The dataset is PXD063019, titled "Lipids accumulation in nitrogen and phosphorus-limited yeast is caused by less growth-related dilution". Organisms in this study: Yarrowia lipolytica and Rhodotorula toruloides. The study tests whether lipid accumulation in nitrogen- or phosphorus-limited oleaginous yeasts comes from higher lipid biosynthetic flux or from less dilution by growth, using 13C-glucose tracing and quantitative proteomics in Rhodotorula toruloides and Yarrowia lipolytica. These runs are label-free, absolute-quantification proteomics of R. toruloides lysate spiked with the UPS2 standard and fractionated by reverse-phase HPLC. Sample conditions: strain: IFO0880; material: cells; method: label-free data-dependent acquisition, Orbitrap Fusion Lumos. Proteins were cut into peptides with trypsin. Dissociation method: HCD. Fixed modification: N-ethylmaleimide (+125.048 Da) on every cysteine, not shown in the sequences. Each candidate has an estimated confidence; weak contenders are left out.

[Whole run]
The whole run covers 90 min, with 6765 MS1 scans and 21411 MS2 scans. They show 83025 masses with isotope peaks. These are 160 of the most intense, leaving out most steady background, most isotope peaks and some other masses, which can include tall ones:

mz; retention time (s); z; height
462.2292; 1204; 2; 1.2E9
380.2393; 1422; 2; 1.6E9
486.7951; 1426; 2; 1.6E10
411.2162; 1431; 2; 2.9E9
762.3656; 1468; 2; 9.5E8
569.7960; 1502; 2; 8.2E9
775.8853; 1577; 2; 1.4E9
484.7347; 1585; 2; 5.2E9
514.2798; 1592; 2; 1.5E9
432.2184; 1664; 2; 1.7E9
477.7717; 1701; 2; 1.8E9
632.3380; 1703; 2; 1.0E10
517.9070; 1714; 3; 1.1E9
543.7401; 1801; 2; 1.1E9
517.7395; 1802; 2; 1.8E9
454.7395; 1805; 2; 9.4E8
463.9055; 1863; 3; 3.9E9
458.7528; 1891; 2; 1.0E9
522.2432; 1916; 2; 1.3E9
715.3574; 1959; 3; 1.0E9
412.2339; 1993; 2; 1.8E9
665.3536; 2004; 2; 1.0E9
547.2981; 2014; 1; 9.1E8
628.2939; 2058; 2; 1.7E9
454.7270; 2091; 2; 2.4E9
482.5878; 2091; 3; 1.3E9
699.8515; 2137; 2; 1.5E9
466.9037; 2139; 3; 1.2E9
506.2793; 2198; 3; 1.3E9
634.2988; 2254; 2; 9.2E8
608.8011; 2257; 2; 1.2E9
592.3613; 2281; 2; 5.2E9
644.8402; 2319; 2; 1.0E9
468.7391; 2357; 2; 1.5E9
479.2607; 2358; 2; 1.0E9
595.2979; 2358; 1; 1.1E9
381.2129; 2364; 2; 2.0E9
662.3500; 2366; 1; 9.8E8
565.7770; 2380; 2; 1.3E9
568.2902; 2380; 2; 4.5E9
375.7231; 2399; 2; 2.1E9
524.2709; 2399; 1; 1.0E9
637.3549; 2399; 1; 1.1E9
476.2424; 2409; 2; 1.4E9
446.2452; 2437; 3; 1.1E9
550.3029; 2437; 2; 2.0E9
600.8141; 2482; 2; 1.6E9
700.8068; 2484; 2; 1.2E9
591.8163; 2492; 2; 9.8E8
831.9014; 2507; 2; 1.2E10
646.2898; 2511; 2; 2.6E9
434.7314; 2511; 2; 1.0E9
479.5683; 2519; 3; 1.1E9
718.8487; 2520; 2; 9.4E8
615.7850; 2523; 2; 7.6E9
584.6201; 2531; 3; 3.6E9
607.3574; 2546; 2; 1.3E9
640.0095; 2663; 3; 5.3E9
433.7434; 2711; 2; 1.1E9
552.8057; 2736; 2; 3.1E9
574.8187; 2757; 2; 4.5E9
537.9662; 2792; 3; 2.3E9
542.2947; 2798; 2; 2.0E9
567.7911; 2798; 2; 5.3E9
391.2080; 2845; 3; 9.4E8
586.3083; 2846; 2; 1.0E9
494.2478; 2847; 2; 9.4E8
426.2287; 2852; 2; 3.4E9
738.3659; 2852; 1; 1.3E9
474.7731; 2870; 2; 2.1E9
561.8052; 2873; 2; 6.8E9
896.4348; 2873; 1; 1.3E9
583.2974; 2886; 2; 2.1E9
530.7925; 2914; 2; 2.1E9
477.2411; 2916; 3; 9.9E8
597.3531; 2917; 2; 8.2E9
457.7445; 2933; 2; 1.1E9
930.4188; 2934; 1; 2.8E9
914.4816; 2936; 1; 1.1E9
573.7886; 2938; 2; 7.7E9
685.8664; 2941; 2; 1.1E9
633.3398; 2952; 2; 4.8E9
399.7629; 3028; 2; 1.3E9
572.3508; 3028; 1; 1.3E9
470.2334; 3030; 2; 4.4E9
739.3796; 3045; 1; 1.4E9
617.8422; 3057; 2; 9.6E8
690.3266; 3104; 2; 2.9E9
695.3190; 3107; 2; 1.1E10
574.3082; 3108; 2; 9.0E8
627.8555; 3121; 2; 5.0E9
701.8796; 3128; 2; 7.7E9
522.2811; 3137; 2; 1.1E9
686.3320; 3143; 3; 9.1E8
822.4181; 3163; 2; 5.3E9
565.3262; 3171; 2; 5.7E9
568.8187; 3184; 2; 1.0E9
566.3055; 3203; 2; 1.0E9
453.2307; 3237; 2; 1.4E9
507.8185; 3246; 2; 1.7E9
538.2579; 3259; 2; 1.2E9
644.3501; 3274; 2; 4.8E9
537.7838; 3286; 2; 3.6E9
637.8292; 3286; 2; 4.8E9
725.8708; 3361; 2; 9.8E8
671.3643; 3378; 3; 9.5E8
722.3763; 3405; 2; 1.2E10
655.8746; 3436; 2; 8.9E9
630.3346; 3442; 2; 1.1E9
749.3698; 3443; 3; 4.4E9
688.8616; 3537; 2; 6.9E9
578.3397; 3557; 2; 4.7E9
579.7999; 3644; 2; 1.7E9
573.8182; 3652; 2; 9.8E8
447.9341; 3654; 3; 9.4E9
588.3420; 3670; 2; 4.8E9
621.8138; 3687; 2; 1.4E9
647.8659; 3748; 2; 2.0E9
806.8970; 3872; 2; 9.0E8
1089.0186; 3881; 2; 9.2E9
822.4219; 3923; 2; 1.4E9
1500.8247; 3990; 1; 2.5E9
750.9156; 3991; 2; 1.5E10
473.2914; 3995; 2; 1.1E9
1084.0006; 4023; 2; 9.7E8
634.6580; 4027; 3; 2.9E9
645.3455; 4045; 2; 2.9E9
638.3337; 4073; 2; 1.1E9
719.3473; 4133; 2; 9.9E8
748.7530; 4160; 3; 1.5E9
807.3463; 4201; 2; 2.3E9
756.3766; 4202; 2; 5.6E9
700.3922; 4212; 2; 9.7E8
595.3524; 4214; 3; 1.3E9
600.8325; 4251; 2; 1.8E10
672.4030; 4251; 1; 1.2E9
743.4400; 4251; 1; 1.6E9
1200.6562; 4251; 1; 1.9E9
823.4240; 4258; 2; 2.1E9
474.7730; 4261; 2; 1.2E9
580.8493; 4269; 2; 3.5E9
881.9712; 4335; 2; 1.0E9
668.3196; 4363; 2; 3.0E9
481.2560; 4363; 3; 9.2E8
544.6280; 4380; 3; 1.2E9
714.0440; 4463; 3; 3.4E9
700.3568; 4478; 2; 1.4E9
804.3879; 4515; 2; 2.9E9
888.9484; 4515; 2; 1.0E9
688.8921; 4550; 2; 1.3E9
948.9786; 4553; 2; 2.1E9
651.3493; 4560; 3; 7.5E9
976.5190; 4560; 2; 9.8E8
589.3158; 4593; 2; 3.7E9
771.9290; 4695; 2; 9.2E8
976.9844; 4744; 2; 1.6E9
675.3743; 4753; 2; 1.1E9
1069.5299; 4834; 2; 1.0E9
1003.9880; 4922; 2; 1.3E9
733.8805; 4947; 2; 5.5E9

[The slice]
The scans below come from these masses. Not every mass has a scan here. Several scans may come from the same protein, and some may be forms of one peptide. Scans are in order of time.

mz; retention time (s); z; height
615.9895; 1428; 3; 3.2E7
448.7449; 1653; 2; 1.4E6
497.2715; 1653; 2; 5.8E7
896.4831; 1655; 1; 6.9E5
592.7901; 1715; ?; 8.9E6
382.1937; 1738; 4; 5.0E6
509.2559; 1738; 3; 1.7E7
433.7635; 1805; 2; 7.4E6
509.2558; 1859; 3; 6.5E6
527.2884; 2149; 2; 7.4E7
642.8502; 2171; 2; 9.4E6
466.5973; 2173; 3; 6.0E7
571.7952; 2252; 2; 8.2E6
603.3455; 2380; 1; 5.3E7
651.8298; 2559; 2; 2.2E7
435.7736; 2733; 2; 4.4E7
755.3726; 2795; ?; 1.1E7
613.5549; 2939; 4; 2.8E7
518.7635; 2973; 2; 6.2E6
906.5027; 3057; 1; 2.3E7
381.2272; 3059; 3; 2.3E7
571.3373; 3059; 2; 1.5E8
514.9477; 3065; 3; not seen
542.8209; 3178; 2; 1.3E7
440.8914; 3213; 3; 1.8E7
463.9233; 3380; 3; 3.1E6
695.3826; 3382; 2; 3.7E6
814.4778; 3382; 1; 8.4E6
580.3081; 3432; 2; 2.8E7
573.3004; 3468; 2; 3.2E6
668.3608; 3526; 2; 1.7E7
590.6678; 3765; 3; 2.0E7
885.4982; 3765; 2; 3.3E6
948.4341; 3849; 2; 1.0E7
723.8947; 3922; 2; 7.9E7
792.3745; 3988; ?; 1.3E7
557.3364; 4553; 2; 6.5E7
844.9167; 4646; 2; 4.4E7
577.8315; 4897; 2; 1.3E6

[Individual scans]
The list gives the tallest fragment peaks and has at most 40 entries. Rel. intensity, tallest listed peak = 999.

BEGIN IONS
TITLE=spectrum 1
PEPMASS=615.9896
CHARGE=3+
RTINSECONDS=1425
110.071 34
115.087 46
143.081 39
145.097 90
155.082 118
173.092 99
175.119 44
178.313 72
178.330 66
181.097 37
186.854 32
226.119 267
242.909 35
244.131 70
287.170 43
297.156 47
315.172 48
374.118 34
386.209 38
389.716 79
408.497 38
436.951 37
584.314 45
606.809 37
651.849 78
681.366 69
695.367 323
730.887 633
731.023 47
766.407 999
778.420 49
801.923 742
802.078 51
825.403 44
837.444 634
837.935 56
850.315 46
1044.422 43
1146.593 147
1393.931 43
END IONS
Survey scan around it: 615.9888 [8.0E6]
Putative IDs: {"ATAAAASRPPSSPPPNTPR": 0.99}
Interpreted peaks:
- y1, 175.119
- y5, 584.314
- y6, 681.366
- y7, 778.420
- y7^2+, 389.716
- y11, 1146.593
- y12^2+, 651.849
- y13^2+, 695.367
- y14^2+, 730.887
- y15^2+, 766.407
- y16^2+, 801.923
- y17^2+, 837.444
- b2, 173.092
- b3, 244.131
- b4, 315.172
- b5, 386.209
- b2-H2O, 155.082
- b3-H2O, 226.119
- b4-H2O, 297.156
- a2, 145.097
- a4, 287.170
- internal-AA-CO, 115.087
- internal-AA, 143.081

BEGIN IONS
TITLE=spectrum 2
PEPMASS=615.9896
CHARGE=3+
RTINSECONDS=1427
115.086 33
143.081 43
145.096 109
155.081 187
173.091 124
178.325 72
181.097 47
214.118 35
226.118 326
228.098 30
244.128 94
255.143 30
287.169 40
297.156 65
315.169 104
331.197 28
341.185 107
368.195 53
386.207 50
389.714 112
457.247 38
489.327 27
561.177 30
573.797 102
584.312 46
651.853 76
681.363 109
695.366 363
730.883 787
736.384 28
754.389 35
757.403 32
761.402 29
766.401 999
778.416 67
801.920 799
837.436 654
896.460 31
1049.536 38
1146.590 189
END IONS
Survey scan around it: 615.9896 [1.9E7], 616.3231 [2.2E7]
Same precursor as scan 1 and at about the same time. The peaks in common include scan 1's y7^2+, y11, y12^2+, y13^2+, y14^2+, y15^2+, y16^2+ and y17^2+.
Putative IDs: {"ATAAAASRPPSSPPPNTPR": 0.99}
Interpreted peaks:
- y5, 584.312
- y6, 681.363
- y6^2+, 341.185
- y7, 778.416
- y7^2+, 389.714
- y10, 1049.536
- y11, 1146.590
- y11^2+, 573.797
- y12^2+, 651.853
- y13^2+, 695.366
- y14^2+, 730.883
- y15^2+, 766.401
- y16^2+, 801.920
- y17^2+, 837.436
- b2, 173.091
- b3, 244.128
- b4, 315.169
- b5, 386.207
- b6, 457.247
- y2-NH3, 255.143
- y7-NH3, 761.402
- y15-H2O^2+, 757.403
- b2-H2O, 155.081
- b3-H2O, 226.118
- b4-H2O, 297.156
- b5-H2O, 368.195
- a2, 145.096
- a4, 287.169
- internal-AA-CO, 115.086
- internal-AA, 143.081
- internal-AAA, 214.118

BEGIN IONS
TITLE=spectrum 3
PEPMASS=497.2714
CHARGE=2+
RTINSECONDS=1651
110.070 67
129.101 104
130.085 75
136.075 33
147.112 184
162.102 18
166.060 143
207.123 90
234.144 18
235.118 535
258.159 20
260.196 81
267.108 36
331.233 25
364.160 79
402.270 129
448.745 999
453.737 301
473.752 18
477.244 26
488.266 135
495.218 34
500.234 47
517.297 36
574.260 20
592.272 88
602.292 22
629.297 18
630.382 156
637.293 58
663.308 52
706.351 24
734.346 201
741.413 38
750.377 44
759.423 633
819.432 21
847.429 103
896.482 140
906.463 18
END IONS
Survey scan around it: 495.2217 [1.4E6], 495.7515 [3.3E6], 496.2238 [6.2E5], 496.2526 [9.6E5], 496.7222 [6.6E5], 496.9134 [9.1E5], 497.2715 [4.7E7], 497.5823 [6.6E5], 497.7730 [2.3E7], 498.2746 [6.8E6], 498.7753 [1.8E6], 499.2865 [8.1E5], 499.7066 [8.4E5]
Putative IDs: {"PHEIDAALK": 0.99}
Interpreted peaks:
- y1, 147.112
- y2, 260.196
- y3, 331.233
- y4, 402.270
- y5, 517.297
- y6, 630.382
- y7, 759.423
- y8, 896.482
- y8^2+, 448.745
- b2, 235.118
- b3, 364.160
- b4, 477.244
- b5, 592.272
- b6, 663.308
- b7, 734.346
- b8, 847.429
- y1-H2O, 129.101
- y1-NH3, 130.085
- y7-H2O, 741.413
- b5-H2O, 574.260
- a2, 207.123
- a7, 706.351
- a8, 819.432
- p-H2O^2+, 488.266
- internal-HE, 267.108
- internal-HEID, 495.218
- H immonium, 110.070

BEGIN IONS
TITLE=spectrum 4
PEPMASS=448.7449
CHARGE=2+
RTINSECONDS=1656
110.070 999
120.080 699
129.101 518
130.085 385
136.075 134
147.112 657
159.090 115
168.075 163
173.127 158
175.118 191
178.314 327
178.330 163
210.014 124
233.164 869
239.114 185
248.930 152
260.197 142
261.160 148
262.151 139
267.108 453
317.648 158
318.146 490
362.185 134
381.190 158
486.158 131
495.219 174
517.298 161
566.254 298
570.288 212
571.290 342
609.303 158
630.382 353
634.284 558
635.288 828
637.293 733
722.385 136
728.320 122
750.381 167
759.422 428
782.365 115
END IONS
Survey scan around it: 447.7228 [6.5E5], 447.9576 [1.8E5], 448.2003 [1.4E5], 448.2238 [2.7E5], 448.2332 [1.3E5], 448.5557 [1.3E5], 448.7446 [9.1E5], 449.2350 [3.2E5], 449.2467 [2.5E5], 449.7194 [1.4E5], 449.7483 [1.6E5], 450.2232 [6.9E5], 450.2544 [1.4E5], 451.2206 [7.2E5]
Relative to scan 3, this peptide measures about 97.05 Da lighter. The two peak together, so the shorter may have broken off the longer in the ion source. The peaks in common include that scan's y1, y2, y5, y6 and y7. Shifted by that mass: scan 3's b3 to 267.108 (b2 here), b5 to 495.219 (b4 here), b6 to 566.254 (b5 here), b7 to 637.293 (b6 here), b8 to 750.381 (b7 here).
Putative IDs: {"HEIDAALK": 0.99}
Interpreted peaks:
- y1, 147.112
- y2, 260.197
- y5, 517.298
- y6, 630.382
- y7, 759.422
- b2, 267.108
- b4, 495.219
- b5, 566.254
- b6, 637.293
- b7, 750.381
- y1-H2O, 129.101
- y1-NH3, 130.085
- b3-H2O, 362.185
- a2, 239.114
- a7, 722.385
- H immonium, 110.070

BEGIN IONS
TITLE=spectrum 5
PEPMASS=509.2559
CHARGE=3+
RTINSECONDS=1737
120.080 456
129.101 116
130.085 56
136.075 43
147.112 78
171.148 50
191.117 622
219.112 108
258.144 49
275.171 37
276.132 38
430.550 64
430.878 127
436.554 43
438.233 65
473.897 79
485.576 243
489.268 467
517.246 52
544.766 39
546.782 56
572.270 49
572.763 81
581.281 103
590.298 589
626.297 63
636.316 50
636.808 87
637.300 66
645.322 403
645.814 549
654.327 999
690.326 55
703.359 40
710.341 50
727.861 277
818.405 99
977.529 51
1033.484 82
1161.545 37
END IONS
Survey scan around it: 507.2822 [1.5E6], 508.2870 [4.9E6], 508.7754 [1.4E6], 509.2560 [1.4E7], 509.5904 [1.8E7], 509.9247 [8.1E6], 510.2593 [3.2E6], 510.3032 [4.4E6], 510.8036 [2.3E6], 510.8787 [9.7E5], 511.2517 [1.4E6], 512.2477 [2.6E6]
Putative IDs: {"AFQSDHRFVYQK": 0.99}
Interpreted peaks:
- y1, 147.112
- y2, 275.171
- y3, 438.233
- y7, 977.529
- y7^2+, 489.268
- y8^2+, 546.782
- y9^2+, 590.298
- y10^2+, 654.327
- y10^3+, 436.554
- y11^2+, 727.861
- y11^3+, 485.576
- b2, 219.112
- b9^2+, 544.766
- b10^2+, 626.297
- b11^2+, 690.326
- y1-H2O, 129.101
- y1-NH3, 130.085
- y2-NH3, 258.144
- y10-H2O^2+, 645.322
- y10-NH3^2+, 645.814
- a2, 191.117
- internal-FQ, 276.132
- F immonium, 120.080
- Y immonium, 136.075

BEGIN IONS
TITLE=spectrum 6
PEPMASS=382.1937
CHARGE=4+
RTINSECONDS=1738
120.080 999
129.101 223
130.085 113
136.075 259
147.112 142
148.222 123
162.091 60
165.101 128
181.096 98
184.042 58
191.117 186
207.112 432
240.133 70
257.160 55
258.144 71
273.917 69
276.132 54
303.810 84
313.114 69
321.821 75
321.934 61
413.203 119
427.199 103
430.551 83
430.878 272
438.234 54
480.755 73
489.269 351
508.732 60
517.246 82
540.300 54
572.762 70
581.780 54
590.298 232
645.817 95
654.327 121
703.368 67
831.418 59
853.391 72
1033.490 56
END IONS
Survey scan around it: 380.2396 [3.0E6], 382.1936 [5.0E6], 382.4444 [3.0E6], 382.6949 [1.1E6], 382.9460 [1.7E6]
The same neutral mass as scan 5, in a different charge state and at about the same time. Recurring here: that scan's y1, y3, y7^2+, y9^2+ and y10^2+.
Putative IDs: {"AFQSDHRFVYQK": 0.90}
Interpreted peaks:
- y1, 147.112
- y3, 438.234
- y7^2+, 489.269
- y9^2+, 590.298
- y10^2+, 654.327
- y1-H2O, 129.101
- y1-NH3, 130.085
- y2-H2O, 257.160
- y2-NH3, 258.144
- y7-NH3^2+, 480.755
- y9-NH3^2+, 581.780
- y10-NH3^2+, 645.817
- a2, 191.117
- internal-FQ, 276.132
- internal-HRFV, 540.300
- F immonium, 120.080
- Y immonium, 136.075

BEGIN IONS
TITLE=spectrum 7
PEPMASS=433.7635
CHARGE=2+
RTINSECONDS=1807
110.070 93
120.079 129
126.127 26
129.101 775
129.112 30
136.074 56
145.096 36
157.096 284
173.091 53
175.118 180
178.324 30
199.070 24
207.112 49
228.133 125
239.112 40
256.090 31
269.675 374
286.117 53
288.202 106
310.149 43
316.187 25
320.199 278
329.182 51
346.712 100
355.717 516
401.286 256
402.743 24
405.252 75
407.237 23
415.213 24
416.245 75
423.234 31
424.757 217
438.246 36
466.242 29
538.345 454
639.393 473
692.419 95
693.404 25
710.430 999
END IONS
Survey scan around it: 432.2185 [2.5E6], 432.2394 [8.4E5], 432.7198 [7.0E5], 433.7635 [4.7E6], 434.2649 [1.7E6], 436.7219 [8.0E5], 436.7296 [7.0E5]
Putative IDs: {"GVATHLLR": 0.99}
Interpreted peaks:
- y1, 175.118
- y2, 288.202
- y3, 401.286
- y4, 538.345
- y4^2+, 269.675
- y5, 639.393
- y5^2+, 320.199
- y6, 710.430
- y6^2+, 355.717
- y7^2+, 405.252
- b2, 157.096
- b3, 228.133
- b4, 329.182
- b5, 466.242
- b7^2+, 346.712
- y6-NH3, 693.404
- a2, 129.101
- a5, 438.246
- p-H2O^2+, 424.757
- internal-AT-CO, 145.096
- internal-AT, 173.091
- internal-TH, 239.112
- internal-ATH, 310.149
- internal-ATHL, 423.234
- H immonium, 110.070
- R immonium, 129.112

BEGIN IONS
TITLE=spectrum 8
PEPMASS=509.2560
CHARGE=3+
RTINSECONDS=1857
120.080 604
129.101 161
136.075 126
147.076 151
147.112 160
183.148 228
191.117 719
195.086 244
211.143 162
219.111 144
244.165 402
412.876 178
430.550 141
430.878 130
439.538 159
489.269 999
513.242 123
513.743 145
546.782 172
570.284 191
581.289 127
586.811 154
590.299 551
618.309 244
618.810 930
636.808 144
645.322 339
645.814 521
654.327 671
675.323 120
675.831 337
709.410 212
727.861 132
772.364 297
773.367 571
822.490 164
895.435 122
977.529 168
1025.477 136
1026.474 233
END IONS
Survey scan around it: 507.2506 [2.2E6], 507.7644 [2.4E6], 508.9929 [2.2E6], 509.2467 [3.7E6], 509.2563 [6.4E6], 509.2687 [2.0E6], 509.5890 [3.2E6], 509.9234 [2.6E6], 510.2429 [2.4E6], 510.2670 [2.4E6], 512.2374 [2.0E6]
Same precursor as scan 5, but 2 min later. The peaks in common include scan 5's b2, y1, y7, y7^2+, y8^2+, y9^2+, y10^2+ and y11^2+.
Putative IDs: {"AFQSDHRFVYQK": 0.99}
Interpreted peaks:
- y1, 147.112
- y7, 977.529
- y7^2+, 489.269
- y8^2+, 546.782
- y9^2+, 590.299
- y10^2+, 654.327
- y11^2+, 727.861
- b2, 219.111
- y1-H2O, 129.101
- y9-H2O^2+, 581.289
- y10-H2O^2+, 645.322
- y10-NH3^2+, 645.814
- a2, 191.117
- F immonium, 120.080
- Y immonium, 136.075

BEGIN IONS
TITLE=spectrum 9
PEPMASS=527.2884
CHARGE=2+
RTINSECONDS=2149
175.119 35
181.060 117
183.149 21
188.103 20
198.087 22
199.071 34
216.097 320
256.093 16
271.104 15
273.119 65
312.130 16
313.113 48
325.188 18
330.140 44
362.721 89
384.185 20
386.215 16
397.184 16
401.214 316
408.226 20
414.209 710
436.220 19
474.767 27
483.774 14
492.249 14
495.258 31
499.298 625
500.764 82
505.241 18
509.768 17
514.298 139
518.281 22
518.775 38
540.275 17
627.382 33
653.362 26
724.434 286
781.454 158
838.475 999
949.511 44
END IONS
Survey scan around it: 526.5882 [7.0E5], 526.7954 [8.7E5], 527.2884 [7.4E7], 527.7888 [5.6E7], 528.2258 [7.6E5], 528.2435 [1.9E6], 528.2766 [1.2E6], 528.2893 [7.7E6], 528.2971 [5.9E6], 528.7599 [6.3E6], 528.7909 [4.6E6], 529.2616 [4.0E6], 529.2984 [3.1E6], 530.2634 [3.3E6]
Putative IDs: {"SQGGPILPER": 0.99}
Interpreted peaks:
- y1, 175.119
- y3, 401.214
- y4, 514.298
- y5, 627.382
- y6, 724.434
- y6^2+, 362.721
- y7, 781.454
- y8, 838.475
- y9^2+, 483.774
- b2, 216.097
- b3, 273.119
- b4, 330.140
- b6, 540.275
- b7, 653.362
- y3-NH3, 384.185
- y9-NH3, 949.511
- y9-H2O^2+, 474.767
- b2-H2O, 198.087
- b2-NH3, 199.071
- b3-NH3, 256.093
- b4-H2O, 312.130
- b4-NH3, 313.113
- a2, 188.103
- p-H2O^2+, 518.281
- p-NH3^2+, 518.775
- internal-GGPI, 325.188

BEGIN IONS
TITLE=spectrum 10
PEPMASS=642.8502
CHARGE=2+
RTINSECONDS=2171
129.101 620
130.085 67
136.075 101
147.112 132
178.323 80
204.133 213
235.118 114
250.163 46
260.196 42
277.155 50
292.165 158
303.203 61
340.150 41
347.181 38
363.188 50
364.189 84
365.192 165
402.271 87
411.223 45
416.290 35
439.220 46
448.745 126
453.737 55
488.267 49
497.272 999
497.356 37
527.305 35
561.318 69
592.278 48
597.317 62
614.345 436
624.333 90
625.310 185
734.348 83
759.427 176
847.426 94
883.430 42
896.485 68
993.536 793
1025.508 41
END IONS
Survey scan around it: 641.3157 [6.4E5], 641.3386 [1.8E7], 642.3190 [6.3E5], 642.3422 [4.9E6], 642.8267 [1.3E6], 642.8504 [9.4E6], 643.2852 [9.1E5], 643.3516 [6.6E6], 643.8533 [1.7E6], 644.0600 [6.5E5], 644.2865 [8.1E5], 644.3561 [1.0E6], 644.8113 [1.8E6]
Compared with scan 3, the neutral mass is about 291.16 Da heavier. Recurring here: that scan's y1, y2, y4, y7, y8 and y8^2+. Shifted by that mass: scan 3's b5 to 883.430 (b7 here), b7 to 1025.508 (b9 here).
Putative IDs: {"YKPHEIDAALK": 0.99}
Interpreted peaks:
- y1, 147.112
- y2, 260.196
- y4, 402.271
- y7, 759.427
- y8, 896.485
- y8^2+, 448.745
- y9, 993.536
- y9^2+, 497.272
- y10^2+, 561.318
- b2, 292.165
- b7, 883.430
- b9, 1025.508
- y1-H2O, 129.101
- y1-NH3, 130.085
- y9-H2O^2+, 488.267
- internal-PH, 235.118
- Y immonium, 136.075

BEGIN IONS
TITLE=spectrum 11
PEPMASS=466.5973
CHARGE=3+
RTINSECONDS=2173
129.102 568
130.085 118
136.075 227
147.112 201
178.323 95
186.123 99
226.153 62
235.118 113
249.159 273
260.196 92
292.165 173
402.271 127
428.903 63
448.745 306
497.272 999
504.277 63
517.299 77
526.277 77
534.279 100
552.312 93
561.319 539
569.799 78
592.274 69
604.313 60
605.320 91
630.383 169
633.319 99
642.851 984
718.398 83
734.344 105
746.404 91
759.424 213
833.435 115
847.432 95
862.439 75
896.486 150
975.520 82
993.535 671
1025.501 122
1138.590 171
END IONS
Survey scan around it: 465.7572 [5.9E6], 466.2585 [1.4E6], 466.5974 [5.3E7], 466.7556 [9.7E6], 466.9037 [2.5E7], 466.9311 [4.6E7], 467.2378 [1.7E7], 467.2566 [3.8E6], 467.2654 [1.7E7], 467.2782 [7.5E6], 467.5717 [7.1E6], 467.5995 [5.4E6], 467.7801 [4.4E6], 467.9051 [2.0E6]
Compared with scan 10, this peptide measures about 113.08 Da heavier. Shared peaks include that scan's y2, y4, y7, y8, y8^2+, y9, y9^2+ and y10^2+. Shifted by that mass: scan 10's b9 to 1138.590 (b10 here).
Putative IDs: {"IYKPHEIDAALK": 0.99}
Interpreted peaks:
- y1, 147.112
- y2, 260.196
- y4, 402.271
- y5, 517.299
- y6, 630.383
- y7, 759.424
- y8, 896.486
- y8^2+, 448.745
- y9, 993.535
- y9^2+, 497.272
- y10^2+, 561.319
- y11^2+, 642.851
- y11^3+, 428.903
- b9^2+, 534.279
- b10, 1138.590
- b10^2+, 569.799
- y1-H2O, 129.102
- y1-NH3, 130.085
- y9-H2O, 975.520
- y10-H2O^2+, 552.312
- a2, 249.159
- internal-KP, 226.153
- internal-PH, 235.118
- internal-YK, 292.165
- internal-YKPH, 526.277
- internal-PHEID, 592.274
- Y immonium, 136.075

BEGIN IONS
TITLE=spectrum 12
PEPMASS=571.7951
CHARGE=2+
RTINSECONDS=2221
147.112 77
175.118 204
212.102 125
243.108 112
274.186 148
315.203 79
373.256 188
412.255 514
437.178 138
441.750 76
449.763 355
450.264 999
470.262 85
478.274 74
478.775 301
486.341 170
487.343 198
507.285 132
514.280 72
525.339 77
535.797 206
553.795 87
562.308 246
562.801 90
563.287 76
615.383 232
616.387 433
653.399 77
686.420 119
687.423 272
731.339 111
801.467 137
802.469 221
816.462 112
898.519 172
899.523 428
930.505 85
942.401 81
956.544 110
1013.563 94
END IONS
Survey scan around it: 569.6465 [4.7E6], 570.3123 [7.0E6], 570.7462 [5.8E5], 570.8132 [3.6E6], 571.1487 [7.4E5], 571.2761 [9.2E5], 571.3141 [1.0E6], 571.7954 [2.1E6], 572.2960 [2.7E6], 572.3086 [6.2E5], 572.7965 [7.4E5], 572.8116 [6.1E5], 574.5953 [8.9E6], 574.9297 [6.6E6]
Putative IDs: {"DPNYQIPPAK": 0.99}
Interpreted peaks:
- y1, 147.112
- y3, 315.203
- y4, 412.255
- y5, 525.339
- y6, 653.399
- y7, 816.462
- y8, 930.505
- y9^2+, 514.280
- b6, 731.339
- p-NH3^2+, 563.287
Further peaks fit a co-eluting peptide: AGGGPNAEIVVR, 2+, precursor 570.31. Ions: y1 175.118, b4 243.108, y2 274.186, y3 373.256, y4 486.341, y5 615.383, y6 686.420

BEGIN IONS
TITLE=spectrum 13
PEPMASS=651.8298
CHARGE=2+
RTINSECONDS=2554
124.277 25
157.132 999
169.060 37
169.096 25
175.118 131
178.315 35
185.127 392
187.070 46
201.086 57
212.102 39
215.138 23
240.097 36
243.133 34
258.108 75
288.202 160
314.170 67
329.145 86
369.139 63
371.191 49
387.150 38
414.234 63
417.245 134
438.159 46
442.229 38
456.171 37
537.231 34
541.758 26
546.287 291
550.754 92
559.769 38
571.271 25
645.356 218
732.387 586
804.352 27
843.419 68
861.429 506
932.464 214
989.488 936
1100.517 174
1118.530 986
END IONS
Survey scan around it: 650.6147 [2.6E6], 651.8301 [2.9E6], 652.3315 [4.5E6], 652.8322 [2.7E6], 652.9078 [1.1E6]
Putative IDs: {"AIEGAESVEEIR": 0.99}
Interpreted peaks:
- y1, 175.118
- y2, 288.202
- y3, 417.245
- y4, 546.287
- y5, 645.356
- y6, 732.387
- y7, 861.429
- y8, 932.464
- y9, 989.488
- y10, 1118.530
- y10^2+, 559.769
- b2, 185.127
- b3, 314.170
- b4, 371.191
- b5, 442.229
- b6, 571.271
- y7-H2O, 843.419
- y10-H2O, 1100.517
- a2, 157.132
- a5, 414.234
- internal-EG-H2O, 169.060
- internal-EG, 187.070
- internal-AE, 201.086
- internal-IE-CO, 215.138
- internal-EGA-H2O, 240.097
- internal-IE, 243.133
- internal-EGA, 258.108
- internal-EGAE, 387.150

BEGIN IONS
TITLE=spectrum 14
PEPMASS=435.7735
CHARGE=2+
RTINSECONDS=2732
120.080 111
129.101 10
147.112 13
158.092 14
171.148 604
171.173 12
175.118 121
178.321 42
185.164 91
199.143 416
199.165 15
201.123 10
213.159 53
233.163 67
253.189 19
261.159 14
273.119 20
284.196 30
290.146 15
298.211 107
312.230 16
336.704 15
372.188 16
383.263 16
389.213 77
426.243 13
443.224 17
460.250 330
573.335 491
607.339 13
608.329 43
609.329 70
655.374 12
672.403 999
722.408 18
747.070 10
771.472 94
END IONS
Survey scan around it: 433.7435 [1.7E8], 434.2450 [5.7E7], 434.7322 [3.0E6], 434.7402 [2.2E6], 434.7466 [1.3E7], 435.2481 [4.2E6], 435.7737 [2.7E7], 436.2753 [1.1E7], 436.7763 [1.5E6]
Putative IDs: {"VVVLAVDR": 0.99}
Interpreted peaks:
- y1, 175.118
- y2, 290.146
- y3, 389.213
- y4, 460.250
- y5, 573.335
- y6, 672.403
- y6^2+, 336.704
- y7, 771.472
- b2, 199.143
- b3, 298.211
- y1-NH3, 158.092
- y2-NH3, 273.119
- y3-NH3, 372.188
- y4-NH3, 443.224
- y6-NH3, 655.374
- a2, 171.148
- internal-VL-CO, 185.164
- internal-VL, 213.159
- internal-VLA, 284.196
- internal-VVL, 312.230
- internal-VVLA, 383.263

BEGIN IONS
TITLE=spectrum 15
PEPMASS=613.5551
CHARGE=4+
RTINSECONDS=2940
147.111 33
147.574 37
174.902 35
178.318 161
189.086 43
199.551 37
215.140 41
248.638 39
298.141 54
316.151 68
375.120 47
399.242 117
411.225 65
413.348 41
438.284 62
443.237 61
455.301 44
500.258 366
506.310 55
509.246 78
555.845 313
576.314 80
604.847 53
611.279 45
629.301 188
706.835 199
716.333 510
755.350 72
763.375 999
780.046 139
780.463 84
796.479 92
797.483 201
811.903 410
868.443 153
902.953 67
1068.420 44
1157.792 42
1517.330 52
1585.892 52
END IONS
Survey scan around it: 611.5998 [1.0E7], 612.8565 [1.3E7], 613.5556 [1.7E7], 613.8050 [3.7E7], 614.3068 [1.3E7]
Putative IDs: {"LPARPPPPGMHMQDPLSEGGPNR": 0.90}
Interpreted peaks:
- y4, 443.237
- y5, 500.258
- y6, 629.301
- y7, 716.333
- y22^3+, 780.046
- b4, 438.284
- b11^2+, 576.314
- b14^2+, 763.375
- b15^2+, 811.903
- b16^2+, 868.443
- b17-H2O^2+, 902.953

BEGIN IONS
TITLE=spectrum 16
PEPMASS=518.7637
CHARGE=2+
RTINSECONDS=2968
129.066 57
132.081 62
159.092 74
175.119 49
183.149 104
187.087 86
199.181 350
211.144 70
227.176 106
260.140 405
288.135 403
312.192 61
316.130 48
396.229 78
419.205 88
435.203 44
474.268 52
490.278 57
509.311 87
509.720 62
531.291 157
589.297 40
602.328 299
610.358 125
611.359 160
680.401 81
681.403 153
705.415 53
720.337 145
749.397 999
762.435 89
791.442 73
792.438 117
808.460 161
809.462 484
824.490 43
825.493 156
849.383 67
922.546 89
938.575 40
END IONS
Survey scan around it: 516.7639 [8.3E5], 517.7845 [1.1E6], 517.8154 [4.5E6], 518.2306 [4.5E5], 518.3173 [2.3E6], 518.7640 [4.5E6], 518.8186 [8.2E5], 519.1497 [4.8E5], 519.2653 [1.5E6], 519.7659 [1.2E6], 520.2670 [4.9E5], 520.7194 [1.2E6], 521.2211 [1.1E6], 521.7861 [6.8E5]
Putative IDs: {"TWFAGEAVR": 0.99}
Interpreted peaks:
- y1, 175.119
- y4, 474.268
- y5, 531.291
- y6, 602.328
- y7, 749.397
- b2, 288.135
- b3, 435.203
- a2, 260.140
- internal-AG, 129.066
- W immonium, 159.092

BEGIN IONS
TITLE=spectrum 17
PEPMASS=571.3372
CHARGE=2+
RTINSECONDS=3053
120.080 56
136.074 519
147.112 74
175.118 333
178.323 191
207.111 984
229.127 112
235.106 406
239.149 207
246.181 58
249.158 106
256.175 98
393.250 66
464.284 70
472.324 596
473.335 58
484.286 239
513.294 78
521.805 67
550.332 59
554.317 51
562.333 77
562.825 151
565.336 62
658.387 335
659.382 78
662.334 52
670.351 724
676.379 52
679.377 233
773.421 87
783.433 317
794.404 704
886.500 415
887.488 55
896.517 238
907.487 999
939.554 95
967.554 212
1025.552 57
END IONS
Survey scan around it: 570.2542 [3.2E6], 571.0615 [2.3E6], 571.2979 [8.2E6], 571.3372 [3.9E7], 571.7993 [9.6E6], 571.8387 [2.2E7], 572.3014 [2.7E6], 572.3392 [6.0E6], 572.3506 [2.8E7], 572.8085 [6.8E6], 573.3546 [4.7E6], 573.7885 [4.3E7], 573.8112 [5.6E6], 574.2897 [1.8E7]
Putative IDs: {"VRLDADLIAR": 0.99}
Interpreted peaks:
- y1, 175.118
- y4, 472.324
- y6, 658.387
- y7, 773.421
- y8, 886.500
- y9^2+, 521.805
- b2, 256.175
- b4, 484.286
- b6, 670.351
- b7, 783.433
- b8, 896.517
- b9, 967.554
- y2-NH3, 229.127
- y9-NH3^2+, 513.294
- b2-NH3, 239.149
- a9, 939.554
- p-H2O^2+, 562.333
- p-NH3^2+, 562.825

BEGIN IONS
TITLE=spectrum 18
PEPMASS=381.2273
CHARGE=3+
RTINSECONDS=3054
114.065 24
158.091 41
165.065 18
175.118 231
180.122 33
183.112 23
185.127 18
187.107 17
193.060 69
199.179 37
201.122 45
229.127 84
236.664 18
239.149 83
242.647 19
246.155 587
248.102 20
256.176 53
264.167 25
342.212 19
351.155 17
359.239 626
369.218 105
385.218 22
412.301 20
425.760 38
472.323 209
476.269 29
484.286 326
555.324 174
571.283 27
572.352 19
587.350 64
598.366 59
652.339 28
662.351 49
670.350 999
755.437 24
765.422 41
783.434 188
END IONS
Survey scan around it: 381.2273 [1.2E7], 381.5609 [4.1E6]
The same neutral mass as scan 17, at another charge and at about the same time. The peaks in common include that scan's b2, b4, b6, b7, y1 and y4.
Putative IDs: {"VRLDADLIAR": 0.99}
Interpreted peaks:
- y1, 175.118
- y2, 246.155
- y3, 359.239
- y3^2+, 180.122
- y4, 472.323
- y4^2+, 236.664
- y5, 587.350
- b2, 256.176
- b4, 484.286
- b4^2+, 242.647
- b5, 555.324
- b6, 670.350
- b7, 783.434
- y1-NH3, 158.091
- y2-NH3, 229.127
- y3-NH3, 342.212
- b2-NH3, 239.149
- b6-H2O, 652.339
- b7-H2O, 765.422
- a7, 755.437
- internal-IA, 185.127
- internal-RLD, 385.218

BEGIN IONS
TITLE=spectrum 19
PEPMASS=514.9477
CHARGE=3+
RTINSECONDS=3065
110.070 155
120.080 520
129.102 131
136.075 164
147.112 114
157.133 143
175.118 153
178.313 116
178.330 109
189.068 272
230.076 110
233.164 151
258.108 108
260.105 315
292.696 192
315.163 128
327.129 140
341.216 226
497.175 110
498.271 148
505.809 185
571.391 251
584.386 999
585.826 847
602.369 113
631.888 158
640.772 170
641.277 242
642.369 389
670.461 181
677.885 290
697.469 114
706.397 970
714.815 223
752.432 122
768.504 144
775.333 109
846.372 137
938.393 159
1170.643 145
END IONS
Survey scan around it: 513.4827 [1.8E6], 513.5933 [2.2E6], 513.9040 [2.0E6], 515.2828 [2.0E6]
Putative IDs: {"MGAIGSEEALPALRK": 0.99}
Interpreted peaks:
- y1, 147.112
- y5, 584.386
- y5^2+, 292.696
- y6, 697.469
- y7, 768.504
- y11, 1170.643
- y11^2+, 585.826
- y12^2+, 642.369
- y13^2+, 677.885
- y14^2+, 706.397
- b2, 189.068
- b3, 260.105
- b8, 775.333
- b9, 846.372
- y1-H2O, 129.102

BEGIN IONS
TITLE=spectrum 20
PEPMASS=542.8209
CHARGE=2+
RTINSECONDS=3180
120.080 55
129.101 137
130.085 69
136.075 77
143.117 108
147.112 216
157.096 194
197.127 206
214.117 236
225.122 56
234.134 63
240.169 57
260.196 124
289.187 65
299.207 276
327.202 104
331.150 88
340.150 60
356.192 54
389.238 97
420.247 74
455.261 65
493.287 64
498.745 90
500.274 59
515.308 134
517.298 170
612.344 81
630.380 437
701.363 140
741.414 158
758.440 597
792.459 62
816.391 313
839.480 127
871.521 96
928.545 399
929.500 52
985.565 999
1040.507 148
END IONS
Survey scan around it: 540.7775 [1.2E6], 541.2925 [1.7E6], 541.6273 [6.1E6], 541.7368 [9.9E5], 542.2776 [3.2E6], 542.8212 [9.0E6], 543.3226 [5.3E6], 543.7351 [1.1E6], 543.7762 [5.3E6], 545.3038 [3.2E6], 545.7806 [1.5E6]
Putative IDs: {"VGGLQLQELK": 0.99}
Interpreted peaks:
- y1, 147.112
- y2, 260.196
- y3, 389.238
- y4, 517.298
- y5, 630.380
- y6, 758.440
- y7, 871.521
- y8, 928.545
- y9, 985.565
- y9^2+, 493.287
- b2, 157.096
- b3, 214.117
- b4, 327.202
- b5, 455.261
- y1-NH3, 130.085
- y4-NH3, 500.274
- y6-NH3, 741.414
- a2, 129.101
- a4, 299.207
- internal-GGLQ, 356.192

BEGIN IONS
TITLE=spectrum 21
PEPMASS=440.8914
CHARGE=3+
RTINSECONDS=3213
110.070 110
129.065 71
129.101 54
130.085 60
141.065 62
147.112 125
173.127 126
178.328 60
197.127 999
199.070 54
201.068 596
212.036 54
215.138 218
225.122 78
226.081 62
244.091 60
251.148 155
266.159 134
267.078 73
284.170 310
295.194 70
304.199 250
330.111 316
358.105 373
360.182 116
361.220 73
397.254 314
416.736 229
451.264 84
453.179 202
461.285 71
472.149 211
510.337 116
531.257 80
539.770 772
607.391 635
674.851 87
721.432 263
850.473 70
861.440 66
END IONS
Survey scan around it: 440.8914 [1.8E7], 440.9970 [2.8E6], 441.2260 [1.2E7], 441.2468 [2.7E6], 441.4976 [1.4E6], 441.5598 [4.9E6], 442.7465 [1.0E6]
Putative IDs: {"ELCENPLIHK": 0.99}
Interpreted peaks:
- y1, 147.112
- y2, 284.170
- y3, 397.254
- y4, 510.337
- y5, 607.391
- y5^2+, 304.199
- y6, 721.432
- y6^2+, 361.220
- y7, 850.473
- y8^2+, 539.770
- y8^3+, 360.182
- y1-H2O, 129.101
- y1-NH3, 130.085
- y2-H2O, 266.159
- y7-H2O^2+, 416.736
- y8-NH3^2+, 531.257
- b2-H2O, 225.122
- b3-H2O, 453.179
- a2, 215.138
- internal-EN-H2O, 226.081
- internal-EN, 244.091
- internal-IH, 251.148
- internal-CE-CO, 330.111
- internal-CE, 358.105
- internal-PLIH, 461.285
- internal-CEN, 472.149
- H immonium, 110.070

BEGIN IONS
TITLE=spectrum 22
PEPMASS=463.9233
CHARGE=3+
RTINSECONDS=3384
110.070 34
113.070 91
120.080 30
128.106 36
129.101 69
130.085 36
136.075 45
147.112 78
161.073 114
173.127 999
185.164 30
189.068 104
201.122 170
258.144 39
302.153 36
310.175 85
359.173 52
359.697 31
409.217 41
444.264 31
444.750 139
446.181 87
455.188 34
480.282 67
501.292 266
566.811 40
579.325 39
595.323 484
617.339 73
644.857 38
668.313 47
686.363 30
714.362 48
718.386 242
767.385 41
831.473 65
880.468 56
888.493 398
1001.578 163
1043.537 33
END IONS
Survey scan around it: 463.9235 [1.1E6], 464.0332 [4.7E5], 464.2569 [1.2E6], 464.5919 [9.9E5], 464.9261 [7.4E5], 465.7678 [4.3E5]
Putative IDs: {"TVGMLGITHGIYK": 0.99}
Interpreted peaks:
- y1, 147.112
- y2, 310.175
- y4, 480.282
- y5, 617.339
- y6, 718.386
- y6^2+, 359.697
- y7, 831.473
- y8, 888.493
- y8^2+, 444.750
- y9, 1001.578
- y9^2+, 501.292
- y10^2+, 566.811
- y11^2+, 595.323
- y12^2+, 644.857
- b2, 201.122
- b3, 258.144
- y1-H2O, 129.101
- y1-NH3, 130.085
- a2, 173.127
- internal-GM-CO, 161.073
- internal-GM, 189.068
- internal-GML, 302.153
- internal-GMLG, 359.173
- internal-GITH, 409.217
- H immonium, 110.070
- Y immonium, 136.075

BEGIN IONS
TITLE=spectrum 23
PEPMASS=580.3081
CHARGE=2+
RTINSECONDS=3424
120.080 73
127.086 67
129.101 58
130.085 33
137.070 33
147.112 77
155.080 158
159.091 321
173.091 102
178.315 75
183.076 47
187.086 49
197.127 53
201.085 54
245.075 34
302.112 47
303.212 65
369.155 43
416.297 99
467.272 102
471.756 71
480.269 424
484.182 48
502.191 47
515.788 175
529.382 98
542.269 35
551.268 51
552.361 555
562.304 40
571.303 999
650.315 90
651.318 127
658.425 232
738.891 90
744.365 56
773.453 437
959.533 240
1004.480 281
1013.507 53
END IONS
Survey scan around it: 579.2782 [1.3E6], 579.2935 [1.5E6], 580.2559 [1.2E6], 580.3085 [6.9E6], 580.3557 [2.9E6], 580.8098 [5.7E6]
Putative IDs: {"EAWDELLRK": 0.99}
Interpreted peaks:
- y1, 147.112
- y2, 303.212
- y3, 416.297
- y4, 529.382
- y5, 658.425
- y6, 773.453
- y7, 959.533
- y7^2+, 480.269
- y8^2+, 515.788
- b2, 201.085
- b4, 502.191
- b8, 1013.507
- y1-H2O, 129.101
- y1-NH3, 130.085
- y7-NH3^2+, 471.756
- b2-H2O, 183.076
- b3-H2O, 369.155
- b4-H2O, 484.182
- a2, 173.091
- p-H2O^2+, 571.303
- internal-DE, 245.075
- internal-WD, 302.112
- W immonium, 159.091

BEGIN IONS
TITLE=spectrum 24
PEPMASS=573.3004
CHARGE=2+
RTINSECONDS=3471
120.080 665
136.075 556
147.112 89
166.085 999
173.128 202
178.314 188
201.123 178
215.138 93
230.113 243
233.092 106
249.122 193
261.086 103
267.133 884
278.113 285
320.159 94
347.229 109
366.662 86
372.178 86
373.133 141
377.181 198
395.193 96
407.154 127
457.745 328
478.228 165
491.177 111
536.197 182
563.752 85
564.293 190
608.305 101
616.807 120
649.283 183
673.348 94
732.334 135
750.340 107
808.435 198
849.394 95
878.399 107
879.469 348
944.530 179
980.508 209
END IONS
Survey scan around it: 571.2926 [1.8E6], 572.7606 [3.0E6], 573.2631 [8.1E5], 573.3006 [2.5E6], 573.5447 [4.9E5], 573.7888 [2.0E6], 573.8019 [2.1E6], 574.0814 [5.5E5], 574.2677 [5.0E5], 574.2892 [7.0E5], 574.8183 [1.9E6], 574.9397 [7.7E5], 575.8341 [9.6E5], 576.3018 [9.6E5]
Putative IDs: {"GSGLGHVTVATF": 0.80}
Interpreted peaks:
- y1, 166.085
- y2, 267.133
- y9, 944.530
- b7, 608.305
- b9, 808.435
- b10, 879.469
- b11, 980.508
- y2-H2O, 249.122
- y3-H2O, 320.159
- p-H2O^2+, 564.293
- internal-VT-CO, 173.128
- internal-VT, 201.123
- F immonium, 120.080

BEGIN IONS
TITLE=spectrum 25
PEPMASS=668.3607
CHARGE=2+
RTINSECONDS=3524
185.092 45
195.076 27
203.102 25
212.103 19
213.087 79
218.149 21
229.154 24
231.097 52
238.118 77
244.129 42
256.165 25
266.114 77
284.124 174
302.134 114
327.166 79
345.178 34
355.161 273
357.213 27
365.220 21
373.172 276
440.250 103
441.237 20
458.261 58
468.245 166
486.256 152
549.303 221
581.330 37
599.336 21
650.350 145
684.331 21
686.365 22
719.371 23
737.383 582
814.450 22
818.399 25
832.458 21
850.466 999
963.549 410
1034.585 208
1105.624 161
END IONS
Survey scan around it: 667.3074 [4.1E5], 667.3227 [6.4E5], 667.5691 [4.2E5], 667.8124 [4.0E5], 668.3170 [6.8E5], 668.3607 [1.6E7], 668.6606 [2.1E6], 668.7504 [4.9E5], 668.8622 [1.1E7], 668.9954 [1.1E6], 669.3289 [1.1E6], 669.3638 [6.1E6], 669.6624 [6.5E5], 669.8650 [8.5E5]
Putative IDs: {"ETAAIISTPSFAK": 0.99}
Interpreted peaks:
- y2, 218.149
- y3, 365.220
- y5, 549.303
- y6, 650.350
- y7, 737.383
- y8, 850.466
- y9, 963.549
- y10, 1034.585
- y11, 1105.624
- b2, 231.097
- b3, 302.134
- b4, 373.172
- b5, 486.256
- b6, 599.336
- b7, 686.365
- y7-H2O, 719.371
- y8-H2O, 832.458
- b2-H2O, 213.087
- b3-H2O, 284.124
- b4-H2O, 355.161
- b5-H2O, 468.245
- b6-H2O, 581.330
- a2, 203.102
- a4, 345.178
- a5, 458.261
- internal-PS, 185.092
- internal-TAA, 244.129
- internal-AAI, 256.165
- internal-TAAI, 357.213

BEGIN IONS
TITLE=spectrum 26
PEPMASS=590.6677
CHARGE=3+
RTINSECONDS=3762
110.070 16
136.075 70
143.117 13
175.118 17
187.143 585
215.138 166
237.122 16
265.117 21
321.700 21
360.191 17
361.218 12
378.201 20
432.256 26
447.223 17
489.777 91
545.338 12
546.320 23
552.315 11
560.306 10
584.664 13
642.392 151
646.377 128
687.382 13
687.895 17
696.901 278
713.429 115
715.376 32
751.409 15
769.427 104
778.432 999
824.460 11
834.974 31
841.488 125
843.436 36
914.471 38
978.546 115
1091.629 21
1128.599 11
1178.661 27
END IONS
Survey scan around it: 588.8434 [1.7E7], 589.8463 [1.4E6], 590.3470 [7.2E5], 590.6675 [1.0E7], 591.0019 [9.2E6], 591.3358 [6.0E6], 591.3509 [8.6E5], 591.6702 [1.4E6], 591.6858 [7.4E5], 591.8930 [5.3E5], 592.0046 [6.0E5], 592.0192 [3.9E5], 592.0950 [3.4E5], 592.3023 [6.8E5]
Putative IDs: {"TLYTLSLHQAPIASVR": 0.99}
Interpreted peaks:
- y1, 175.118
- y3, 361.218
- y4, 432.256
- y5, 545.338
- y6, 642.392
- y6^2+, 321.700
- y7, 713.429
- y8, 841.488
- y9, 978.546
- y9^2+, 489.777
- y10, 1091.629
- y10^2+, 546.320
- y11, 1178.661
- y12^2+, 646.377
- y13^2+, 696.901
- y14^2+, 778.432
- y15^2+, 834.974
- b2, 215.138
- b3, 378.201
- b10, 1128.599
- y8-NH3, 824.460
- y13-H2O^2+, 687.895
- y14-H2O^2+, 769.427
- b3-H2O, 360.191
- a2, 187.143
- p-H2O^3+, 584.664
- internal-YT-CO, 237.122
- internal-YT, 265.117
- H immonium, 110.070
- Y immonium, 136.075

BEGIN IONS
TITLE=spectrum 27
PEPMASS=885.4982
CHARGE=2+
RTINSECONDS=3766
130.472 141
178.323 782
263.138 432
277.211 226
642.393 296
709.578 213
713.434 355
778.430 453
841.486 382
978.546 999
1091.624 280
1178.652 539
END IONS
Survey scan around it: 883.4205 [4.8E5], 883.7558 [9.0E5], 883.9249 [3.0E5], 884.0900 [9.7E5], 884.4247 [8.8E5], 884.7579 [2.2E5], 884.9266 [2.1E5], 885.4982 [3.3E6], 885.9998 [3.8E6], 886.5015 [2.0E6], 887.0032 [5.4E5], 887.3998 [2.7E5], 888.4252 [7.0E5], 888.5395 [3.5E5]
Same neutral mass as scan 26, in a different charge state and at about the same time. Shared peaks include scan 26's y6, y7, y8, y9, y10, y11 and y14^2+.
Putative IDs: {"TLYTLSLHQAPIASVR": 0.90}
Interpreted peaks:
- y6, 642.393
- y7, 713.434
- y8, 841.486
- y9, 978.546
- y10, 1091.624
- y11, 1178.652
- y14^2+, 778.430

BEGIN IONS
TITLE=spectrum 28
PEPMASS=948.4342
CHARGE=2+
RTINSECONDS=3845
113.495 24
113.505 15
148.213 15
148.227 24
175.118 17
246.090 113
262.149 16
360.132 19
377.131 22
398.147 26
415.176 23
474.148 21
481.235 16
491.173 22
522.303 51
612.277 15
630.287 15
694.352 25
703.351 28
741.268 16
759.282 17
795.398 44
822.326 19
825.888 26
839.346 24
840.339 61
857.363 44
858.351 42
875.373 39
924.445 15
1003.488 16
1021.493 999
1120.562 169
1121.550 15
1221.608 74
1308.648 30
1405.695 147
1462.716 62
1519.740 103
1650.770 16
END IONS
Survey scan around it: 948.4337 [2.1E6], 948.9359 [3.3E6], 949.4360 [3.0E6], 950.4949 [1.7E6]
Putative IDs: {"MNMGGPSTVPETGDFLSR": 0.99}
Interpreted peaks:
- y1, 175.118
- y2, 262.149
- y4, 522.303
- y6, 694.352
- y7, 795.398
- y8, 924.445
- y9, 1021.493
- y10, 1120.562
- y11, 1221.608
- y12, 1308.648
- y13, 1405.695
- y13^2+, 703.351
- y14, 1462.716
- y15, 1519.740
- y16, 1650.770
- y16^2+, 825.888
- b2, 246.090
- b3, 377.131
- b5, 491.173
- b9, 875.373
- y9-H2O, 1003.488
- b5-NH3, 474.148
- b8-NH3, 759.282
- b9-H2O, 857.363
- b9-NH3, 858.351
- internal-NMGG, 360.132

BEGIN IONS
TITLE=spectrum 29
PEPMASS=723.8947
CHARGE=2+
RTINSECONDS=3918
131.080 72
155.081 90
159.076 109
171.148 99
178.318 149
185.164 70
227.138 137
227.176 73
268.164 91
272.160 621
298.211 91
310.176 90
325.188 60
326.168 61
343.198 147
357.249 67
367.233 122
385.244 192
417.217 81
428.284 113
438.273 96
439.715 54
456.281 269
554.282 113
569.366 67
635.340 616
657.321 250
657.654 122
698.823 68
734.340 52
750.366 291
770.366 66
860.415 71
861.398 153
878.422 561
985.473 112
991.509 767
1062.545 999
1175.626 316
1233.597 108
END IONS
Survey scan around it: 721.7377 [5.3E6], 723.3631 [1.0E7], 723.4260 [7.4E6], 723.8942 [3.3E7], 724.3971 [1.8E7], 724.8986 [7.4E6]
Putative IDs: {"SALLAIQDPEVYK": 0.99}
Interpreted peaks:
- y2, 310.176
- y5, 635.340
- y6, 750.366
- y7, 878.422
- y7^2+, 439.715
- y8, 991.509
- y9, 1062.545
- y10, 1175.626
- b2, 159.076
- b3, 272.160
- b4, 385.244
- b5, 456.281
- b6, 569.366
- y7-H2O, 860.415
- y7-NH3, 861.398
- b4-H2O, 367.233
- b5-H2O, 438.273
- a2, 131.080
- a4, 357.249
- a5, 428.284
- internal-LL, 227.176
- internal-ALL, 298.211

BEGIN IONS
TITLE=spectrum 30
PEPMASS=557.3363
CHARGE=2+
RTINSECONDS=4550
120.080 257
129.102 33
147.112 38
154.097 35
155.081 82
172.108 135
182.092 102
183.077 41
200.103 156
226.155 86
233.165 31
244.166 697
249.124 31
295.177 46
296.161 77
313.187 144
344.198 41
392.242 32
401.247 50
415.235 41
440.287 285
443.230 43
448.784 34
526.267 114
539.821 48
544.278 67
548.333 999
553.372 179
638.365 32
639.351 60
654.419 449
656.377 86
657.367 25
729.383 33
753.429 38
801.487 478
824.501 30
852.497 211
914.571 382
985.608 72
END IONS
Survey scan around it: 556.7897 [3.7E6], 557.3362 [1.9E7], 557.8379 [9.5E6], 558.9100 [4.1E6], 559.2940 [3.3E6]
Putative IDs: {"QALFTLPVPK": 0.99}
Interpreted peaks:
- y1, 147.112
- y2, 244.166
- y4, 440.287
- y5, 553.372
- y6, 654.419
- y7, 801.487
- y7^2+, 401.247
- y8, 914.571
- y9, 985.608
- b2, 200.103
- b3, 313.187
- y1-H2O, 129.102
- y2-H2O, 226.155
- y7-H2O^2+, 392.242
- y8-H2O^2+, 448.784
- b2-H2O, 182.092
- b2-NH3, 183.077
- b3-H2O, 295.177
- b3-NH3, 296.161
- b4-NH3, 443.230
- b5-NH3, 544.278
- b6-H2O, 656.377
- b6-NH3, 657.367
- b7-H2O, 753.429
- b8-H2O, 852.497
- a2, 172.108
- p-H2O^2+, 548.333
- internal-FT, 249.124
- F immonium, 120.080

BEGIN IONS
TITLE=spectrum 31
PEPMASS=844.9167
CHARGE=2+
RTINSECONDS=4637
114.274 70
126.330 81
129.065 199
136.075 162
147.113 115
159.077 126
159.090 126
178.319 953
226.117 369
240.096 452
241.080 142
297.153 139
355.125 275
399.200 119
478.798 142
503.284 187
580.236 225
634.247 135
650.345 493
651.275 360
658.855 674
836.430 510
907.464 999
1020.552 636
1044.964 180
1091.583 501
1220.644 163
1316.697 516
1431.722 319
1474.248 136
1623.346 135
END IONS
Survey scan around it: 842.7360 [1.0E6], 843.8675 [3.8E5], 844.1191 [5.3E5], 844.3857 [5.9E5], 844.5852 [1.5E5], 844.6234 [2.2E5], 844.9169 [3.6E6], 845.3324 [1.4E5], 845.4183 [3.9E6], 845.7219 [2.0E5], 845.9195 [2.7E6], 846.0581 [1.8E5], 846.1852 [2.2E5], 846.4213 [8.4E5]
Putative IDs: {"EQDPQALAWFEQVK": 0.99}
Interpreted peaks:
- y1, 147.113
- y4, 503.284
- y5, 650.345
- y6, 836.430
- y7, 907.464
- y8, 1020.552
- y9, 1091.583
- y11, 1316.697
- y11^2+, 658.855
- y12, 1431.722
- b2-H2O, 240.096
- b2-NH3, 241.080
- b3-H2O, 355.125
- b5-H2O, 580.236
- b6-H2O, 651.275
- internal-PQ, 226.117
- internal-PQA, 297.153
- W immonium, 159.090

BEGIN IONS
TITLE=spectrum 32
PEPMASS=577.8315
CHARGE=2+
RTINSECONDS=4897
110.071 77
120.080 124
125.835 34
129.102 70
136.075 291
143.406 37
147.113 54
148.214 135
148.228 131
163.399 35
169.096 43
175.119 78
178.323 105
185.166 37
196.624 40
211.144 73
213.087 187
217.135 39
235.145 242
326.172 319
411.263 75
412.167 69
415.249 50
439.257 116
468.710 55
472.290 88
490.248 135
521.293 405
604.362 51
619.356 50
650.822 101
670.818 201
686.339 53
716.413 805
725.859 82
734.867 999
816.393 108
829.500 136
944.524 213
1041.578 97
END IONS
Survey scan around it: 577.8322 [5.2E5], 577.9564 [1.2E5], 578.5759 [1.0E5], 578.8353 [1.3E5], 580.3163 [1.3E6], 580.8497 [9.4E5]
Putative IDs: {"IPDLPFPSLR": 0.99}
Interpreted peaks:
- y1, 175.119
- y4, 472.290
- y5, 619.356
- y6, 716.413
- y7, 829.500
- y7^2+, 415.249
- y8, 944.524
- y9, 1041.578
- y9^2+, 521.293
- b2, 211.144
- b3, 326.172
- b4, 439.257
- a4, 411.263
- internal-PD, 213.087
- F immonium, 120.080

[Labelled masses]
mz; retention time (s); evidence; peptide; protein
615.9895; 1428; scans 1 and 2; ATAAAASRPPSSPPPNTPR; P-loop containing nucleoside triphosphate hydrolase protein (A0A2T0AH11)
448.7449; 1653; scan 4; HEIDAALK; BY PROTMAP: gi|472581615|gb|EMS19343.1| 20S proteasome subunit alpha 3 [Rhodosporidium toruloides NP11] gi|647403034|emb|CDR49208.1| RHTO0S24e00738g1_1 [Rhodosporidium toruloides] (A0A0K3CKT1)
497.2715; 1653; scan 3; PHEIDAALK; BY PROTMAP: gi|472581615|gb|EMS19343.1| 20S proteasome subunit alpha 3 [Rhodosporidium toruloides NP11] gi|647403034|emb|CDR49208.1| RHTO0S24e00738g1_1 [Rhodosporidium toruloides] (A0A0K3CKT1)
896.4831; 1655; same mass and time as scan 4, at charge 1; HEIDAALK; BY PROTMAP: gi|472581615|gb|EMS19343.1| 20S proteasome subunit alpha 3 [Rhodosporidium toruloides NP11] gi|647403034|emb|CDR49208.1| RHTO0S24e00738g1_1 [Rhodosporidium toruloides] (A0A0K3CKT1)
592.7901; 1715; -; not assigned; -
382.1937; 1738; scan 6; AFQSDHRFVYQK; RHTO0S14e00518g1_1 (A0A061BB50)
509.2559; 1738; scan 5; AFQSDHRFVYQK; RHTO0S14e00518g1_1 (A0A061BB50)
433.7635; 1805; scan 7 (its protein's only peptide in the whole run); GVATHLLR; RHTO0S13e05556g1_1 (A0A061BAW7) (rests on one peptide)
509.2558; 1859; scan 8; AFQSDHRFVYQK; RHTO0S14e00518g1_1 (A0A061BB50)
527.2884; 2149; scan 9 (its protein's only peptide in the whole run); SQGGPILPER; Histone acetyltransferase type B catalytic subunit (A0A0K3CHL3) (rests on one peptide)
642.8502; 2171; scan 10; YKPHEIDAALK; BY PROTMAP: gi|472581615|gb|EMS19343.1| 20S proteasome subunit alpha 3 [Rhodosporidium toruloides NP11] gi|647403034|emb|CDR49208.1| RHTO0S24e00738g1_1 [Rhodosporidium toruloides] (A0A0K3CKT1)
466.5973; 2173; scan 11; IYKPHEIDAALK; BY PROTMAP: gi|472581615|gb|EMS19343.1| 20S proteasome subunit alpha 3 [Rhodosporidium toruloides NP11] gi|647403034|emb|CDR49208.1| RHTO0S24e00738g1_1 [Rhodosporidium toruloides] (A0A0K3CKT1)
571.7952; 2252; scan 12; DPNYQIPPAK; YTM1
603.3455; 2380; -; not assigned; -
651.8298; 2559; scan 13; AIEGAESVEEIR; U2 small nuclear ribonucleoprotein A' (A0A0K3C715)
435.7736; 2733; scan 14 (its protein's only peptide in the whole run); VVVLAVDR; pyridoxal kinase (A0A0K3CED8) (rests on one peptide)
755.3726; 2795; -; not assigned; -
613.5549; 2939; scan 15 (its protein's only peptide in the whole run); LPARPPPPGMHMQDPLSEGGPNR; Wbp11/ELF5/Saf1 N-terminal domain-containing protein (A0A0K3C4R6) (rests on one peptide)
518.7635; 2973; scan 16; TWFAGEAVR; Succinate-semialdehyde dehydrogenase (A0A2T0AI08)
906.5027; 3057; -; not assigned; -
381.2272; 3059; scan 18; VRLDADLIAR; U2 small nuclear ribonucleoprotein A' (A0A0K3C715)
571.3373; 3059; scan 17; VRLDADLIAR; U2 small nuclear ribonucleoprotein A' (A0A0K3C715)
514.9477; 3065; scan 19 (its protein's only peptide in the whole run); MGAIGSEEALPALRK; Deoxyhypusine hydroxylase (A0A0K3C5X8) (rests on one peptide)
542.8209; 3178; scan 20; VGGLQLQELK; BY PROTMAP: gi|472583678|gb|EMS21302.1| pentafunctional AROM polypeptide [Rhodosporidium toruloides NP11] gi|647403278|emb|CDR49420.1| RHTO0S26e01376g1_1 [Rhodosporidium toruloides] (A0A0K3CH78)
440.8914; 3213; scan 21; ELCENPLIHK; Succinate-semialdehyde dehydrogenase (A0A2T0AI08)
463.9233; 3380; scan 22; TVGMLGITHGIYK; RHTO0S14e00518g1_1 (A0A061BB50)
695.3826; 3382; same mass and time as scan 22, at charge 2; TVGMLGITHGIYK; RHTO0S14e00518g1_1 (A0A061BB50)
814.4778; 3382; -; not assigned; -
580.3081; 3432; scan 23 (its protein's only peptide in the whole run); EAWDELLRK; BY PROTMAP: gi|472581682|gb|EMS19405.1| caffeoyl-CoA O-methyltransferase [Rhodosporidium toruloides NP11] gi|647398355|emb|CDR42194.1| RHTO0S06e10814g1_1 [Rhodosporidium toruloides] (A0A0K3CGM6) (rests on one peptide)
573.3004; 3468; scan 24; GSGLGHVTVATF (uncertain); P-loop containing nucleoside triphosphate hydrolase protein (A0A2T0AH11), if the peptide is right
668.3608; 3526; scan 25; ETAAIISTPSFAK; BY PROTMAP: gi|472583678|gb|EMS21302.1| pentafunctional AROM polypeptide [Rhodosporidium toruloides NP11] gi|647403278|emb|CDR49420.1| RHTO0S26e01376g1_1 [Rhodosporidium toruloides] (A0A0K3CH78)
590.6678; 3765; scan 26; TLYTLSLHQAPIASVR; YTM1
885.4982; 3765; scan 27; TLYTLSLHQAPIASVR; YTM1
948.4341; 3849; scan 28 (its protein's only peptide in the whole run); MNMGGPSTVPETGDFLSR; Ferrochelatase (A0A061AR40) (rests on one peptide)
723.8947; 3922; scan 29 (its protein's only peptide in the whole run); SALLAIQDPEVYK; Nascent polypeptide-associated complex subunit alpha (A0A061AYS4) (rests on one peptide)
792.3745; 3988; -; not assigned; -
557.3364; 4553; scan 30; QALFTLPVPK; YTM1
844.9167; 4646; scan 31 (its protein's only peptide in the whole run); EQDPQALAWFEQVK; 26S proteasome subunit RPN7-domain containing protein (A0A0K3CNX9) (rests on one peptide)
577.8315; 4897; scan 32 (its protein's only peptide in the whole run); IPDLPFPSLR; RHTO0S10e01486g1_1 (A0A061B4F5) (rests on one peptide)

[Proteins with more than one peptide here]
- Scans 3, 4, 10 and 11: 4 peptides of BY PROTMAP: gi|472581615|gb|EMS19343.1| 20S proteasome subunit alpha 3 [Rhodosporidium toruloides NP11] gi|647403034|emb|CDR49208.1| RHTO0S24e00738g1_1 [Rhodosporidium toruloides] (FGENESH: predicted gene_9.484, A0A0K3CKT1). These scans cover residues 291-302 of its 319 residues.
- Scans 5, 6, 8 and 22: 2 peptides of RHTO0S14e00518g1_1 (RHTO0S_14e00518g, A0A061BB50). These scans cover residues 18-29 and 45-57 of its 64 residues.
- Scans 12, 26, 27 and 30: 3 peptides of Ribosome biogenesis protein YTM1 (YTM1, A0A2T0AAQ5). These scans cover residues 35-44, 215-230 and 423-432 of its 480 residues.
- Scans 13, 17 and 18: 2 peptides of U2 small nuclear ribonucleoprotein A' (FGENESH: predicted gene_1.116, A0A0K3C715). These scans cover residues 2-11 and 229-240 of its 275 residues.
- Scans 16 and 21: 2 peptides of Succinate-semialdehyde dehydrogenase (AAT19DRAFT_8692, A0A2T0AI08). These scans cover residues 126-134 and 230-239 of its 493 residues.
- Scans 20 and 25: 2 peptides of BY PROTMAP: gi|472583678|gb|EMS21302.1| pentafunctional AROM polypeptide [Rhodosporidium toruloides NP11] gi|647403278|emb|CDR49420.1| RHTO0S26e01376g1_1 [Rhodosporidium toruloides] (FGENESH: predicted gene_4.183, A0A0K3CH78). These scans cover residues 206-218 and 310-319 of its 339 residues.